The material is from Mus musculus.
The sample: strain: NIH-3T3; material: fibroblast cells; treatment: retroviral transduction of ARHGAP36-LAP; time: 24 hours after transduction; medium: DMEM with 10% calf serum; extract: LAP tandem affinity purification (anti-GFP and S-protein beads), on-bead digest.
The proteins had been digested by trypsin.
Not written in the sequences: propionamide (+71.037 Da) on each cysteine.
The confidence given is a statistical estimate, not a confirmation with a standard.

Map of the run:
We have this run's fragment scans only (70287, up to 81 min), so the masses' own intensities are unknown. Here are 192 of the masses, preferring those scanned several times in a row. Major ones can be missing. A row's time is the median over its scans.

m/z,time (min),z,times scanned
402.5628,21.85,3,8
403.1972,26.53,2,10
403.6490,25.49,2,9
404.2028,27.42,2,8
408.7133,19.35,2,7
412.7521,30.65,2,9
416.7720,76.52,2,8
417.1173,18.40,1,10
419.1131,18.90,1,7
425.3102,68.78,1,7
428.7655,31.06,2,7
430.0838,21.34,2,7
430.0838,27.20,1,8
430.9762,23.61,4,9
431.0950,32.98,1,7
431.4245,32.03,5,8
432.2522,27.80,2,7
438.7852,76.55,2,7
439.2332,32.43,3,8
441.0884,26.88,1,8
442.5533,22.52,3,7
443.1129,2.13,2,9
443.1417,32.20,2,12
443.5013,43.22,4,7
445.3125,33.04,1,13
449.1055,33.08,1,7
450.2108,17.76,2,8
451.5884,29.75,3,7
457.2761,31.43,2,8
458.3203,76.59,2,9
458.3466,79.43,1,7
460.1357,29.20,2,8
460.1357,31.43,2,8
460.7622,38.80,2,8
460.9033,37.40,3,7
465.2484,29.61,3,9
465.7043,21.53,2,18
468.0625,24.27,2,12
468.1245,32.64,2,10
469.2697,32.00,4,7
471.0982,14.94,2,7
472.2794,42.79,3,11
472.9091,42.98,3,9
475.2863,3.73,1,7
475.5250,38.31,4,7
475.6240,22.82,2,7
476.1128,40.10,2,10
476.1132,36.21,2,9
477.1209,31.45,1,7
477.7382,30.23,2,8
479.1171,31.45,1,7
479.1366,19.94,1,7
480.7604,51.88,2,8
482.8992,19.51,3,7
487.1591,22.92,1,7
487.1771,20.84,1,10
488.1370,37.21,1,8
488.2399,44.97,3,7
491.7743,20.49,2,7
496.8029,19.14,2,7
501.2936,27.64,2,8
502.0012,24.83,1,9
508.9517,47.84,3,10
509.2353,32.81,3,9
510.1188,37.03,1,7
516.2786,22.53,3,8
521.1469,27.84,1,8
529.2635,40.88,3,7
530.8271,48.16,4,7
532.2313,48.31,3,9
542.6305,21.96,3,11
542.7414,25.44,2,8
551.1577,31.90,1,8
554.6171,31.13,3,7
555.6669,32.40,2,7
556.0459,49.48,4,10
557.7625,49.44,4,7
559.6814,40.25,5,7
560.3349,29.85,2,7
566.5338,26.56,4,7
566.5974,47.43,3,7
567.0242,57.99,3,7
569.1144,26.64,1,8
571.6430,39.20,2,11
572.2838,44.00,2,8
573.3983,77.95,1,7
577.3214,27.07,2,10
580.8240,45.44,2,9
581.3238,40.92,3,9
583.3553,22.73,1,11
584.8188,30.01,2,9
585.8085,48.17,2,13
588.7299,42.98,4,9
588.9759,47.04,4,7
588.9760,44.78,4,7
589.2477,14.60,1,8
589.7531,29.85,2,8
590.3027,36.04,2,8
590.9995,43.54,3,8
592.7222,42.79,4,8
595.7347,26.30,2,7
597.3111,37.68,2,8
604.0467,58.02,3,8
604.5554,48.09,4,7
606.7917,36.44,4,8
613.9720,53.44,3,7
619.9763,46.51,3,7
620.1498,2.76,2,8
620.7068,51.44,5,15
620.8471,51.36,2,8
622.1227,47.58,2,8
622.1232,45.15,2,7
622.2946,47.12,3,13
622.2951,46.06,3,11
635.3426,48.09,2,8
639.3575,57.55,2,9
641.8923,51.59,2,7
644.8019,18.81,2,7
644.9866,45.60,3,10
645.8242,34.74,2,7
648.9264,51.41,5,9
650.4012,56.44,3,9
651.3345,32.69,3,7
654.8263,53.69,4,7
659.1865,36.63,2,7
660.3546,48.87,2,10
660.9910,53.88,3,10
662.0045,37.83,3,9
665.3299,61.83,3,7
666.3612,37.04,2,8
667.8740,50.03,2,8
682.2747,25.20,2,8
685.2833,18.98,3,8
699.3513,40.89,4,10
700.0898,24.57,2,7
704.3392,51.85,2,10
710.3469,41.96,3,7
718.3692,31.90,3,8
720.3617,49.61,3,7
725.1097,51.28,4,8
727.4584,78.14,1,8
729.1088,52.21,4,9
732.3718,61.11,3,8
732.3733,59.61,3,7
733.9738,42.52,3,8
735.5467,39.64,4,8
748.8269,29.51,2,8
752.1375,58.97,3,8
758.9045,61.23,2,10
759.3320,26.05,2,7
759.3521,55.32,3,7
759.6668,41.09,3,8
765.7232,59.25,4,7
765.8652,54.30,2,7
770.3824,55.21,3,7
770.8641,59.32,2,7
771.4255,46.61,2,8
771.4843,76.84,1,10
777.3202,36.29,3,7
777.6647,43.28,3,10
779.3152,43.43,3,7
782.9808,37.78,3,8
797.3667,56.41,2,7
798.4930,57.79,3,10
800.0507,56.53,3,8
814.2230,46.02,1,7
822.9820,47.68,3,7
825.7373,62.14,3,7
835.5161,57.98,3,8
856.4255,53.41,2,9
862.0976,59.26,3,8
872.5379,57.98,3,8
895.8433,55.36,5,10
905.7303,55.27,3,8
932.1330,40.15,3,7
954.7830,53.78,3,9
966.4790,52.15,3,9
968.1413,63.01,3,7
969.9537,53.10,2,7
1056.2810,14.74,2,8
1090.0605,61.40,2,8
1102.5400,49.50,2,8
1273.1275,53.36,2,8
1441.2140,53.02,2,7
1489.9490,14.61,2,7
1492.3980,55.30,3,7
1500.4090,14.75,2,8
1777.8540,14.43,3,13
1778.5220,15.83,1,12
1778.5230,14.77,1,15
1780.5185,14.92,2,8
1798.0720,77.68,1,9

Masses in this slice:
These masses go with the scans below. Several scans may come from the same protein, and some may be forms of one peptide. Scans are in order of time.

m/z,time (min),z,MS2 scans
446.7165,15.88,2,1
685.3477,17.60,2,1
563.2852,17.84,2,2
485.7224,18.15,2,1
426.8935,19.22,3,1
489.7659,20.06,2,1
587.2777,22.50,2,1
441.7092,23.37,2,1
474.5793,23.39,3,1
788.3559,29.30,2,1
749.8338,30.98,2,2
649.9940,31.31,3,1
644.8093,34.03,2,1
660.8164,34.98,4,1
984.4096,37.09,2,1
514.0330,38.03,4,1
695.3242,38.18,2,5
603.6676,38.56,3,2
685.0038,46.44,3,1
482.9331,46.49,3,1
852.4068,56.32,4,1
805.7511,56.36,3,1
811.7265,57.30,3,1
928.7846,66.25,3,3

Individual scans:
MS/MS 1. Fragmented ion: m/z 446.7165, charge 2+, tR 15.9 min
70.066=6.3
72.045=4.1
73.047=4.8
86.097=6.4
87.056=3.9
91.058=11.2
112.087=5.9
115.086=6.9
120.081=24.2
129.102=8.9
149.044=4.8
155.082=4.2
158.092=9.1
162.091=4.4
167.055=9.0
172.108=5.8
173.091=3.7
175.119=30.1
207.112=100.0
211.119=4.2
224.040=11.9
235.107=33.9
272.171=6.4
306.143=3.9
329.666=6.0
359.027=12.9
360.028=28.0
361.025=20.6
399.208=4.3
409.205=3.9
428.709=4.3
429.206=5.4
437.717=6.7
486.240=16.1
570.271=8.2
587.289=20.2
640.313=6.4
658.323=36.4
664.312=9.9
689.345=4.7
Top candidate: SFATSSHR (0.99)
Fragment annotation: 112.087 = Imm-R-NH3, 120.081 = Imm-F, 155.082 = internal AT-H2O, 158.092 = y1-NH3, 173.091 = internal AT, 175.119 = y1, 207.112 = a2, 235.107 = b2, 306.143 = b3, 329.666 = y6(2+), 399.208 = y3, 486.240 = y4, 587.289 = y5, 640.313 = y6-H2O, 658.323 = y6

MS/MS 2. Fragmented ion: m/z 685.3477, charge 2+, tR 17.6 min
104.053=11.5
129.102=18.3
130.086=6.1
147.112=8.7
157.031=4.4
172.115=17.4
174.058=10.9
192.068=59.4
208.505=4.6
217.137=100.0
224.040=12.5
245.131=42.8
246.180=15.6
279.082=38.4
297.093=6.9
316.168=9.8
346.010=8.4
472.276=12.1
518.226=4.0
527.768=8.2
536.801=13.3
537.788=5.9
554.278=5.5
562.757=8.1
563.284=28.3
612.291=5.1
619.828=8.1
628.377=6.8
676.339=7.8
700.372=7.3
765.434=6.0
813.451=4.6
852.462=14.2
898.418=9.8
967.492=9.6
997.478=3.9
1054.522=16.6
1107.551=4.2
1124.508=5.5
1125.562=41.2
Top candidate: MIASDSHRPEVK (0.99)
Fragment annotation: 104.053 = Imm-M, 129.102 = y1-H2O, 130.086 = y1-NH3, 147.112 = y1, 217.137 = a2, 245.131 = b2, 246.180 = y2, 316.168 = b3, 472.276 = y4, 518.226 = b5, 527.768 = y9(2+), 554.278 = y10-H2O(2+), 562.757 = b10(2+), 563.284 = y10(2+), 612.291 = b11(2+), 619.828 = y11(2+), 628.377 = y5, 676.339 = p-H2O(2+), 765.434 = y6, 852.462 = y7, 898.418 = b8, 967.492 = y8, 1054.522 = y9, 1107.551 = y10-H2O, 1124.508 = b10, 1125.562 = y10

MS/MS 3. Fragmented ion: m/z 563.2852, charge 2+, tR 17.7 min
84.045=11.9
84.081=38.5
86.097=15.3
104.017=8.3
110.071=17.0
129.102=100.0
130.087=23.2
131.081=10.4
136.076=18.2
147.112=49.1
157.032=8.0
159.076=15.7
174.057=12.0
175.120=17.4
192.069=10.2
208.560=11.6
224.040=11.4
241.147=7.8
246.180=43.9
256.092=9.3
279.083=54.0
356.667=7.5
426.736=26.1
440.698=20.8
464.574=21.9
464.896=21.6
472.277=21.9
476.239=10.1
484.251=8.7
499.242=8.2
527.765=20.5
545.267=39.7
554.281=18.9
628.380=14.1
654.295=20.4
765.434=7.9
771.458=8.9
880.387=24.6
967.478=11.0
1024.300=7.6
Relative to scan 2, this peptide measures about 244.12 Da lighter. The peaks in common include that scan's y1, y2, y4, y5, y6 and y9(2+). Moved by the same mass, divided by the ion's charge: that scan's b8 to 654.295 (b6 here), b10 to 880.387 (b8 here), b10(2+) to 440.698 (b8(2+) here).
Top candidate: ASDSHRPEVK (0.99)
Fragment annotation: 84.045 = Imm-E-H2O, 84.081 = Imm-K-NH3, 110.071 = Imm-H, 129.102 = y1-H2O, 130.087 = y1-NH3, 131.081 = a2, 147.112 = y1, 159.076 = b2, 246.180 = y2, 256.092 = b3-H2O, 426.736 = y7(2+), 440.698 = b8(2+), 472.277 = y4, 484.251 = y8(2+), 527.765 = y9(2+), 554.281 = p-H2O(2+), 628.380 = y5, 654.295 = b6, 765.434 = y6, 880.387 = b8

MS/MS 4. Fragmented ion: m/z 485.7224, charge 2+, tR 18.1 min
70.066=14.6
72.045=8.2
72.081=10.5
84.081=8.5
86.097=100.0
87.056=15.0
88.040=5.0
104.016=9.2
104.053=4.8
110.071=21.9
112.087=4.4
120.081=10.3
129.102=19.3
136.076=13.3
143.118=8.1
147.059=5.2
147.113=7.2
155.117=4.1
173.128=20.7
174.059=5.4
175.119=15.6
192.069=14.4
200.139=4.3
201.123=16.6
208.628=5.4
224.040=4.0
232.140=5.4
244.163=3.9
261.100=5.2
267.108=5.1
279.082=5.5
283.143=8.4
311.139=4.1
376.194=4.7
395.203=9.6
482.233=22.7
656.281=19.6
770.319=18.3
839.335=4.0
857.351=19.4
Top candidate: LSNCSYGR (0.99)
Fragment annotation: 86.097 = Imm-L/I, 87.056 = Imm-N, 112.087 = Imm-R-NH3, 136.076 = Imm-Y, 173.128 = a2, 175.119 = y1, 201.123 = b2, 232.140 = y2, 395.203 = y3, 482.233 = y4, 656.281 = y5, 770.319 = y6, 839.335 = y7-H2O, 857.351 = y7

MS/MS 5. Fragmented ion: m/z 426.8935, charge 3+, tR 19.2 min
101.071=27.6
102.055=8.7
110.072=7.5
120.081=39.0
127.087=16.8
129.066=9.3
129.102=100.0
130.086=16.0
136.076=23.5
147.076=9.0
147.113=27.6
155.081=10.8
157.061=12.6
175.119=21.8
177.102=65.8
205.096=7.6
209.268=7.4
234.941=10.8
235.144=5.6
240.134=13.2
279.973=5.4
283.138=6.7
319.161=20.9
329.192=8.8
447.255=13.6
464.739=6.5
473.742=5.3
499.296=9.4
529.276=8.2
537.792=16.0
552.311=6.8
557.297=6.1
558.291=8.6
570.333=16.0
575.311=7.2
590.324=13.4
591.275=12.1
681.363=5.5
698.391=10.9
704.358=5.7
Top candidate: GFKEEIQKGDK (0.99)
Fragment annotation: 101.071 = Imm-Q, 102.055 = Imm-E, 120.081 = Imm-F, 129.102 = y1-H2O, 130.086 = y1-NH3, 147.113 = y1, 177.102 = a2, 205.096 = b2, 319.161 = y3, 447.255 = y4, 464.739 = y8-H2O(2+), 473.742 = y8(2+), 529.276 = y9-NH3(2+), 537.792 = y9(2+), 557.297 = y5-H2O, 558.291 = y5-NH3, 575.311 = y5, 591.275 = b5, 704.358 = b6

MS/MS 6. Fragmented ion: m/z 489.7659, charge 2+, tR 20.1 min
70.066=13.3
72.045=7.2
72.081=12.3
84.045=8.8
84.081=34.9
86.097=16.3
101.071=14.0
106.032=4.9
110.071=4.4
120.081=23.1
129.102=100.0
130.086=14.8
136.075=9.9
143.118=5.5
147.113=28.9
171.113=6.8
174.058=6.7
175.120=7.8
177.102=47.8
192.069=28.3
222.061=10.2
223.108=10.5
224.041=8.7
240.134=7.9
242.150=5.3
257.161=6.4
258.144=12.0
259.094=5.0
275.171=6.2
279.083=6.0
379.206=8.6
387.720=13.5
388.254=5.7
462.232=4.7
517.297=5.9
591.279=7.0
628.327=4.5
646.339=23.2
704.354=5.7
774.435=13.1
Against scan 5, this peptide measures about 300.14 Da lighter. Shared peaks include scan 5's b5, b6 and y1. Moved by the same mass, divided by the ion's charge: that scan's y5 to 275.171 (y2 here), y9(2+) to 387.720 (y6(2+) here).
Top candidate: GFKEEIQK (0.99)
Fragment annotation: 84.045 = Imm-E-H2O, 84.081 = Imm-K-NH3, 86.097 = Imm-L/I, 101.071 = Imm-Q, 120.081 = Imm-F, 129.102 = y1-H2O, 130.086 = y1-NH3, 147.113 = y1, 177.102 = a2, 223.108 = b4-NH3(2+), 242.150 = internal IQ, 257.161 = y2-H2O, 258.144 = y2-NH3, 259.094 = internal EE, 275.171 = y2, 379.206 = y6-NH3(2+), 387.720 = y6(2+), 388.254 = y3, 462.232 = b4, 517.297 = y4, 591.279 = b5, 628.327 = y5-H2O, 646.339 = y5, 704.354 = b6, 774.435 = y6

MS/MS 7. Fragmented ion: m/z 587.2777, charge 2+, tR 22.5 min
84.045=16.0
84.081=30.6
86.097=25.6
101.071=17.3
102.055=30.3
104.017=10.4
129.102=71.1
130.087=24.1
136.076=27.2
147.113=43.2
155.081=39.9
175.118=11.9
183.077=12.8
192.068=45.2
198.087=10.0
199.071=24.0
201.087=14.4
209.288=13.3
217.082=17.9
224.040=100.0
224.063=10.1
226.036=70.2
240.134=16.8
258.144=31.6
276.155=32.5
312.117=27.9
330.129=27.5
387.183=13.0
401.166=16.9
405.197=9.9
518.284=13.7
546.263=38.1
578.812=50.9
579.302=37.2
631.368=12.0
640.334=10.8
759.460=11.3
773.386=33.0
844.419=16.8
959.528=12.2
Top candidate: [Acetyl]-ASEAGGIGGGGGGGK (0.90)
Fragment annotation: 84.045 = Imm-E-H2O, 84.081 = Imm-K-NH3, 86.097 = Imm-L/I, 102.055 = Imm-E, 129.102 = y1-H2O, 130.087 = y1-NH3, 147.113 = y1, 183.077 = b2-H2O, 201.087 = b2, 312.117 = b3-H2O, 330.129 = b3, 401.166 = b4, 546.263 = y8, 773.386 = y11, 844.419 = y12
Probably mixed in: QSAEKLIEEK [z=2] - 276.155 = y2, 405.197 = y3, 518.284 = y4, 631.368 = y5, 759.460 = y6

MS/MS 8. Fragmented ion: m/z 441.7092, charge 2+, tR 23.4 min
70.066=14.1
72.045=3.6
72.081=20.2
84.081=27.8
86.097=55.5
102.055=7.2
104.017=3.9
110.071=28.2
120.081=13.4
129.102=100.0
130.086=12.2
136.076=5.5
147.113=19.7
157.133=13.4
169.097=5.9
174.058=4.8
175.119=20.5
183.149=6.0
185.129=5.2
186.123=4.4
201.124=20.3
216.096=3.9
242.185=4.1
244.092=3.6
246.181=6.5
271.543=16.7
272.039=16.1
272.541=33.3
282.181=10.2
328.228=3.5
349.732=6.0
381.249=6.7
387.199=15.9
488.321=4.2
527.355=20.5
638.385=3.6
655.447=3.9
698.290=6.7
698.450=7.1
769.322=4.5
Top candidate: IASDCFR (0.90)
Fragment annotation: 86.097 = Imm-L/I, 120.081 = Imm-F, 157.133 = a2, 175.119 = y1, 185.129 = b2, 698.290 = y5, 769.322 = y6

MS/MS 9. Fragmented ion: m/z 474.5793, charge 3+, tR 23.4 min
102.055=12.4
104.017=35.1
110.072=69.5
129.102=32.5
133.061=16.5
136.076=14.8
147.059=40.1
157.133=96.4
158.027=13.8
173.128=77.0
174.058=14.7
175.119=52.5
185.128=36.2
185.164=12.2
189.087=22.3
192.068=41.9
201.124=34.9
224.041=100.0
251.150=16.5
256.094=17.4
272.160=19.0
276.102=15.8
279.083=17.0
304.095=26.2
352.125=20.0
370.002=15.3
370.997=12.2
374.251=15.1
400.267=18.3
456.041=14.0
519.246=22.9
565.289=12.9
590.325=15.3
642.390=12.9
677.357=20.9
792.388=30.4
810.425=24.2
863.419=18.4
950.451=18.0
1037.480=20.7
Top candidate: ALSLSSADSTDAKR (0.99)
Fragment annotation: 157.133 = a2, 175.119 = y1, 185.128 = b2, 272.160 = b3, 374.251 = y3, 519.246 = y10(2+), 590.325 = y5, 677.357 = y6, 792.388 = y7, 863.419 = y8, 950.451 = y9, 1037.480 = y10

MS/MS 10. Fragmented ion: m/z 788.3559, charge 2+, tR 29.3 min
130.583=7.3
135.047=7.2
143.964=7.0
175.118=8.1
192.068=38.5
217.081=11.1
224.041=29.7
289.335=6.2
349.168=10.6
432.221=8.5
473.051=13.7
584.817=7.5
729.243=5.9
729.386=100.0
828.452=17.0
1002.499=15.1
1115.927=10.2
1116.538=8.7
Top candidate: SEDQNCVPSLQER (0.99)
Fragment annotation: 175.118 = y1, 217.081 = b2, 432.221 = y3, 729.386 = y6, 828.452 = y7, 1002.499 = y8, 1116.538 = y9

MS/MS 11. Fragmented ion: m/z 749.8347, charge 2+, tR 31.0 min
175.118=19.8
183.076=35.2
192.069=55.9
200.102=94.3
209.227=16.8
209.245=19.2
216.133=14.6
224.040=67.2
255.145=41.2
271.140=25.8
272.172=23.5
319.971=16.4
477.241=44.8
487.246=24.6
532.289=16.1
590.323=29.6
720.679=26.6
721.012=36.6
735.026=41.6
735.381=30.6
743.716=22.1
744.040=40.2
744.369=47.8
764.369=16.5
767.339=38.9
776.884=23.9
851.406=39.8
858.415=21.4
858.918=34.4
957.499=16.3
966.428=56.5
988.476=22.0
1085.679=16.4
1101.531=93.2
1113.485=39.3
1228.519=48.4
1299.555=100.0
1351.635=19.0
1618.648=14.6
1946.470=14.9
Top candidate: AQADFDSCISSQR (0.99)
Fragment annotation: 175.118 = y1, 183.076 = b2-NH3, 200.102 = b2, 271.140 = b3, 477.241 = y4, 590.323 = y5, 764.369 = y6, 851.406 = y7, 966.428 = y8, 1113.485 = y9, 1228.519 = y10, 1299.555 = y11

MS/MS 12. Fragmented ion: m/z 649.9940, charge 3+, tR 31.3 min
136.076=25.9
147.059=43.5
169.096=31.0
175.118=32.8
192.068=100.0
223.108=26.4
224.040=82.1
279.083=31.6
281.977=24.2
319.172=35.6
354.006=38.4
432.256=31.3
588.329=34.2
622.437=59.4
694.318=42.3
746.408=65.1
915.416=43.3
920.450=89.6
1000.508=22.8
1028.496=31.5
Top candidate: GGRPAGSSTSGLCGTGVLGSR (0.90)
Fragment annotation: 136.076 = b3(2+), 175.118 = y1, 319.172 = y3, 432.256 = y4, 588.329 = y6, 746.408 = y8, 915.416 = b11, 920.450 = y9, 1000.508 = a12, 1028.496 = b12

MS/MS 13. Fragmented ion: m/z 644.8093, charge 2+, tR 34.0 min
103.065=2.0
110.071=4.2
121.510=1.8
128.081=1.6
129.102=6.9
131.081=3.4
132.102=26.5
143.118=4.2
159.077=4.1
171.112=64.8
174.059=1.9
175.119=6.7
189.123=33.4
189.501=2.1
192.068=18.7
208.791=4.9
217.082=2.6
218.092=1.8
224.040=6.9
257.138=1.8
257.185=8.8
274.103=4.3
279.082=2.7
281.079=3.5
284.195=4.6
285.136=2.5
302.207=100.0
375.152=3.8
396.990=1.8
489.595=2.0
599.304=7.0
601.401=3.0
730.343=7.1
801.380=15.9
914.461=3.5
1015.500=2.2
Top candidate: SADTLAMGMHVR (0.99)
Fragment annotation: 110.071 = Imm-H, 131.081 = a2, 159.077 = b2, 175.119 = y1, 274.103 = b3, 375.152 = b4, 599.304 = y5, 730.343 = y6, 801.380 = y7, 914.461 = y8, 1015.500 = y9

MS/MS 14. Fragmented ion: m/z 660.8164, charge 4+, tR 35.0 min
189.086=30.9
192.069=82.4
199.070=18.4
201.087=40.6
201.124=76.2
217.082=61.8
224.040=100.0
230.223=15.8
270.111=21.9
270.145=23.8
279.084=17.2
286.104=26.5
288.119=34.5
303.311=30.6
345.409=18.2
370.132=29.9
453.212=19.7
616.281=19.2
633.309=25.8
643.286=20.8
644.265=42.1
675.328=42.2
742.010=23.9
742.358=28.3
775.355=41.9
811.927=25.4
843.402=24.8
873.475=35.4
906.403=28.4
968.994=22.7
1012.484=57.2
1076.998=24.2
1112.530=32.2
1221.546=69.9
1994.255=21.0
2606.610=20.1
Top candidate: LSSEAESGSSEVKKPAFMDEEVQR (0.90)
Fragment annotation: 201.124 = b2, 270.145 = b3-H2O, 288.119 = internal SEA, 675.328 = y11(2+), 742.010 = y20(3+), 775.355 = y6, 906.403 = y7, 968.994 = y17(2+), 1012.484 = y18(2+), 1076.998 = y19(2+), 1112.530 = y20(2+), 1221.546 = y10

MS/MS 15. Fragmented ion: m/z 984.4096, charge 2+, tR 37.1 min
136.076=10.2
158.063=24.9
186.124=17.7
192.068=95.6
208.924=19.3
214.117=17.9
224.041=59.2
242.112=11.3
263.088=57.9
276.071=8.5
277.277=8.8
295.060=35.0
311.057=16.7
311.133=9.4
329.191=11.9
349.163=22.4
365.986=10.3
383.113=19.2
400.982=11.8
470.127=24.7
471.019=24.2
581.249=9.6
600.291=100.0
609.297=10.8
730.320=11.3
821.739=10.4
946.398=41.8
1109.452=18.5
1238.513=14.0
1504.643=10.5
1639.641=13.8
Top candidate: SPGSSWQEYGSSDPCGPR (0.90)
Fragment annotation: 136.076 = Imm-Y, 214.117 = a3, 242.112 = b3, 311.133 = b4-H2O, 329.191 = y3, 600.291 = y5, 730.320 = b7, 946.398 = y9, 1109.452 = y10, 1238.513 = y11, 1639.641 = b15

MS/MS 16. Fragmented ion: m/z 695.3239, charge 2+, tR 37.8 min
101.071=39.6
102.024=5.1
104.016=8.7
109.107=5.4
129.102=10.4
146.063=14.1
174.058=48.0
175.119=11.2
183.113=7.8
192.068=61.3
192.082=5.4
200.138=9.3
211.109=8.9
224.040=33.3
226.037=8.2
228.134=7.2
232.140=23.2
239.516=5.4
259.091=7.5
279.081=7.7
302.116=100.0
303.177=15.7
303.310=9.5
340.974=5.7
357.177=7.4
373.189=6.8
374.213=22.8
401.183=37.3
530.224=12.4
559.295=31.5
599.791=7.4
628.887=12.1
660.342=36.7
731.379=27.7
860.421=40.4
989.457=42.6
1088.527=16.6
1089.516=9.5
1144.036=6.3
Top candidate: GM[Oxidation]PVEEDVGRER (0.90)
Fragment annotation: 175.119 = y1, 302.116 = b3, 373.189 = a4, 401.183 = b4, 530.224 = b5, 731.379 = y6, 860.421 = y7, 989.457 = y8, 1088.527 = y9

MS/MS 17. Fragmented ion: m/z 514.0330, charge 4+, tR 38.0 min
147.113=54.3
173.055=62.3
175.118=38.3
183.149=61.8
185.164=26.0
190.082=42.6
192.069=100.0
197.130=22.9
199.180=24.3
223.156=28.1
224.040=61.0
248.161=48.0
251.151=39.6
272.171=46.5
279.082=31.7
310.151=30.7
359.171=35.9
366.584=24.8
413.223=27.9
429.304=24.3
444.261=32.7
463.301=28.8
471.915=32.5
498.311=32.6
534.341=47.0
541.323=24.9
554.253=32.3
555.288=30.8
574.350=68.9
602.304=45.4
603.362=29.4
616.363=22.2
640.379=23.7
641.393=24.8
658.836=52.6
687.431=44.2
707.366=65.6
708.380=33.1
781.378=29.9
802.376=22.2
Top candidate: LKMAPVPLDDSNRPASLTK (0.90)
Fragment annotation: 147.113 = y1, 248.161 = y2, 251.151 = y5-H2O(2+), 444.261 = b4, 471.915 = y13(3+), 541.323 = b5, 602.304 = y11(2+), 616.363 = y6, 640.379 = b6, 658.836 = y12(2+), 707.366 = y13(2+)

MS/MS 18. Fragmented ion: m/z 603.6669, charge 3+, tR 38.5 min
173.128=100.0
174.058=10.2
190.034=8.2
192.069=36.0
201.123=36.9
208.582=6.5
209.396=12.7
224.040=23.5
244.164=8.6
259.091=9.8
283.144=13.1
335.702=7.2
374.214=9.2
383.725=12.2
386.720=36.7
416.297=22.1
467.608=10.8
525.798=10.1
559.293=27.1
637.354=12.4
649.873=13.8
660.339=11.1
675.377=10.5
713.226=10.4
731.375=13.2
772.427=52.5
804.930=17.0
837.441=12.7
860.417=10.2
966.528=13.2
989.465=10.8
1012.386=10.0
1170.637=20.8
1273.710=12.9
Top candidate: TVYFKPSLTPSGDLRK (0.90)
Fragment annotation: 173.128 = a2, 201.123 = b2, 386.720 = y7(2+), 416.297 = y3, 559.293 = b10-NH3(2+), 649.873 = y12(2+), 675.377 = y6, 772.427 = y7, 804.930 = y14(2+), 1170.637 = y11

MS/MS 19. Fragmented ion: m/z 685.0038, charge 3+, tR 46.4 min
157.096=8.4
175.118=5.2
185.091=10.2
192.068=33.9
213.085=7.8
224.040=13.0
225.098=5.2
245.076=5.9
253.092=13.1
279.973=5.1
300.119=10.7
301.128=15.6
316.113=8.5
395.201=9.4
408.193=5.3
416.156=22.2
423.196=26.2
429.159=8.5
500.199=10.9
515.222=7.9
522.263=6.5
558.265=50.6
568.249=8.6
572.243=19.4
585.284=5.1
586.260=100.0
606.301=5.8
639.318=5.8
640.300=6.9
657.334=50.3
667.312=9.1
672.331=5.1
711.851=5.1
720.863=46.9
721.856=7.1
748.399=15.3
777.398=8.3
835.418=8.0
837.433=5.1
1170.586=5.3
Top candidate: SPDEALPGGLGSHSPYALER (0.90)
Fragment annotation: 157.096 = a2, 175.118 = y1, 185.091 = b2, 300.119 = b3, 316.113 = internal DEA, 395.201 = internal LGSH, 429.159 = b4, 500.199 = b5, 606.301 = y11-H2O(2+), 672.331 = y13(2+), 711.851 = y14-H2O(2+), 720.863 = y14(2+), 748.399 = y6, 777.398 = y15(2+), 835.418 = y7

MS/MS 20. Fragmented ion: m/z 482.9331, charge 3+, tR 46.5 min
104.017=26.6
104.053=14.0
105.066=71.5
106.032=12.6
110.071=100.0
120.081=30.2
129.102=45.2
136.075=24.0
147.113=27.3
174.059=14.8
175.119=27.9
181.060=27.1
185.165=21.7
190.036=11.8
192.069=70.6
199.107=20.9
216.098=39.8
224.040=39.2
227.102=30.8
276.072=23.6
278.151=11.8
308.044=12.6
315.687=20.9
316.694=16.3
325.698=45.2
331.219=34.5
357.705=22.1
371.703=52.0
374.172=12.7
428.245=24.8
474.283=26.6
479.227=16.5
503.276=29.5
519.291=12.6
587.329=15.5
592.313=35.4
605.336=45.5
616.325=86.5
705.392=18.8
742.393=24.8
Top candidate: RISFTHIISNMK (0.99)
Fragment annotation: 104.053 = Imm-M, 110.071 = Imm-H, 120.081 = Imm-F, 129.102 = y1-H2O, 147.113 = y1, 278.151 = y2, 371.703 = b6(2+), 428.245 = b7(2+), 479.227 = y4, 519.291 = b9-H2O(2+), 587.329 = b5-H2O, 592.313 = y5, 605.336 = b5, 705.392 = y6, 742.393 = b6

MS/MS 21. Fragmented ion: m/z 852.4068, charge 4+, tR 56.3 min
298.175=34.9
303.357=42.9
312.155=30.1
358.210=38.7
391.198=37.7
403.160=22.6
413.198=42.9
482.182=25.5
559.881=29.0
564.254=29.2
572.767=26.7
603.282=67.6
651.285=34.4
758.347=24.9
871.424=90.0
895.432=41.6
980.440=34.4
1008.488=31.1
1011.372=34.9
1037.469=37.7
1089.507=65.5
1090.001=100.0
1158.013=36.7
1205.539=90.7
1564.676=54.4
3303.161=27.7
Top candidate: TPVDFYPSALHPSGLMKPMMPQESLSGTGCR as its M+1 isotope (0.90)
Fragment annotation: 298.175 = b3, 312.155 = internal PVD, 413.198 = b4, 564.254 = y5, 603.282 = y11(2+), 651.285 = y6, 980.440 = y9, 1089.507 = y20(2+), 1090.001 = y20(2+) isotope, 1205.539 = y11, 1564.676 = y14

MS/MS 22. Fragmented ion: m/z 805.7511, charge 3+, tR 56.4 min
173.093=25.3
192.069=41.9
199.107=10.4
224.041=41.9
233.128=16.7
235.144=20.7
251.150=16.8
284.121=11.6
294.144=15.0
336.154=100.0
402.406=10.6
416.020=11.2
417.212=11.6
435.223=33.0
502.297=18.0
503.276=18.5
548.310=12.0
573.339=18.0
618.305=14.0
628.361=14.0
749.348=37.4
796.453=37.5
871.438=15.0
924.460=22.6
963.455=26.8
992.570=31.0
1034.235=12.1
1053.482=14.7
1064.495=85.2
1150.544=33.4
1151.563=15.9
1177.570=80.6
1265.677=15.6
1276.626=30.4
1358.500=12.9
Top candidate: KVTALDPAPVWSPEGYMALQNK (0.90)
Fragment annotation: 284.121 = internal DPA, 502.297 = y4, 573.339 = y5, 628.361 = b6, 796.453 = b8, 924.460 = y8, 992.570 = b10, 1053.482 = y9, 1150.544 = y10, 1265.677 = b12

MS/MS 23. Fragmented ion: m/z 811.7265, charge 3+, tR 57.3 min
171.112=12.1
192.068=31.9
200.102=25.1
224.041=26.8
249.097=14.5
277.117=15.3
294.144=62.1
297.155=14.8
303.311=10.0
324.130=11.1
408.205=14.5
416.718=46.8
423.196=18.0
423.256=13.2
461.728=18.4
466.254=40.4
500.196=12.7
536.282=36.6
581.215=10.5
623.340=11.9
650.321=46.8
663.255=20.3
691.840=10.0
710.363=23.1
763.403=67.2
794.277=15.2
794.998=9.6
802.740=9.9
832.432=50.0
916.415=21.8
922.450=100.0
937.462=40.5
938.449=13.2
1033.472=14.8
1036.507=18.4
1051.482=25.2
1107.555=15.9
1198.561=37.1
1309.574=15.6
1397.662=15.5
Top candidate: HADVLNLCVAQFEPDSAEYIK (0.99)
Fragment annotation: 171.112 = internal VA, 200.102 = internal AQ, 277.117 = internal FE, 324.130 = b3, 423.196 = b4, 423.256 = y3, 461.728 = y8(2+), 500.196 = internal PDSAE, 536.282 = b5, 623.340 = y5, 650.321 = b6, 663.255 = internal PDSAEY, 691.840 = b12(2+), 710.363 = y6, 763.403 = b7, 922.450 = y8, 937.462 = b8, 1033.472 = y9-H2O, 1036.507 = b9, 1051.482 = y9, 1107.555 = b10, 1198.561 = y10, 1309.574 = y11-NH3, 1397.662 = y12

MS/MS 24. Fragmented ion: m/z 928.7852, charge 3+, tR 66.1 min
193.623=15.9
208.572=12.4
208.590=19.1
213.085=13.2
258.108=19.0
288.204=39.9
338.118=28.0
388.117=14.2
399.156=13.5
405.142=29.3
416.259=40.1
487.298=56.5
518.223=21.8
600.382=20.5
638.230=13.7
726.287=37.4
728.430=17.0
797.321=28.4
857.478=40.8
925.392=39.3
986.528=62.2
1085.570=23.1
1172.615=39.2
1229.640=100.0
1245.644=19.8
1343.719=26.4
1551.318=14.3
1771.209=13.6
Top candidate: YCM[Oxidation]QLAQIQEM[Oxidation]IGSVEEQLAQLR (0.99)
Fragment annotation: 258.108 = internal QE, 288.204 = y2, 338.118 = b2, 405.142 = internal QEM[Oxidation], 416.259 = y3, 487.298 = y4, 518.223 = internal IQEM[Oxidation], 600.382 = y5, 726.287 = b5, 728.430 = y6, 797.321 = b6, 857.478 = y7, 925.392 = b7, 986.528 = y8, 1085.570 = y9, 1172.615 = y10, 1229.640 = y11

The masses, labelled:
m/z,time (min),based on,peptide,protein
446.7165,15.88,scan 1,SFATSSHR,Bclaf1
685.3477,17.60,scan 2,MIASDSHRPEVK,Bclaf1
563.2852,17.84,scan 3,ASDSHRPEVK,Bclaf1
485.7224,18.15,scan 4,LSNCSYGR,Prrc2b
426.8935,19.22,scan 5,GFKEEIQKGDK,Bclaf1
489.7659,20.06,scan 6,GFKEEIQK,Bclaf1
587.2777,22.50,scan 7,[Acetyl]-ASEAGGIGGGGGGGK,Nup153
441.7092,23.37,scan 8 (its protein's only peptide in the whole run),IASDCFR,Nxt2 (or a close relative) (rests on one peptide)
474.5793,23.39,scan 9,ALSLSSADSTDAKR,Prrc2b
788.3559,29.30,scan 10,SEDQNCVPSLQER,Prrc2b
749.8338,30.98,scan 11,AQADFDSCISSQR,Prrc2b
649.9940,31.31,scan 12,GGRPAGSSTSGLCGTGVLGSR,Prrc2b
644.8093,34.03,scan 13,SADTLAMGMHVR,Prrc2b
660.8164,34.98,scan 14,LSSEAESGSSEVKKPAFMDEEVQR,Mrps22
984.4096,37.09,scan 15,SPGSSWQEYGSSDPCGPR,Prrc2b
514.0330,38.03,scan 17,LKMAPVPLDDSNRPASLTK,Bclaf1
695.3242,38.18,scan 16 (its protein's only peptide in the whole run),GM[Oxidation]PVEEDVGRER,Slc38a7 (rests on one peptide)
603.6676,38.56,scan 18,TVYFKPSLTPSGDLRK,Nup153
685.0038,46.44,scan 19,SPDEALPGGLGSHSPYALER,Prrc2b
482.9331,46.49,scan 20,RISFTHIISNMK,Mrps31
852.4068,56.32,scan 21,TPVDFYPSALHPSGLMKPMMPQESLSGTGCR as its M+1 isotope,Prrc2b
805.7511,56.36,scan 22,KVTALDPAPVWSPEGYMALQNK,Prrc2b
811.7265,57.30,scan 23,HADVLNLCVAQFEPDSAEYIK,Mrps22
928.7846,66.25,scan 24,YCM[Oxidation]QLAQIQEM[Oxidation]IGSVEEQLAQLR,"KRT14 of Homo sapiens (or a close relative), a contaminant"

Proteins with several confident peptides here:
- Scans 1, 2, 3, 5, 6 and 17: 6 peptides of Bcl-2-associated transcription factor 1 (Bclaf1, Q8K019). These scans cover residues 420-427, 535-565 and 672-682 of its 919 residues.
- Scans 4, 9, 10, 11, 12, 13, 15, 19, 21 and 22: 10 peptides of Proline-rich coiled-coil 2B (Prrc2b, F8WHT3). These scans cover residues 413-426, 707-772, 781-792, 829-841, 1092-1112, 1219-1226, 1241-1258 and 1480-1499 of its 2230 residues.
- Scans 7 and 18: 2 peptides of Nuclear pore complex protein Nup153 (Nup153, E9Q3G8). These scans cover residues 2-16 and 381-396 of its 1462 residues.
- Scans 14 and 23: 2 peptides of Small ribosomal subunit protein mS22 (Mrps22, Q9CXW2). These scans cover residues 53-76 and 223-243 of its 359 residues.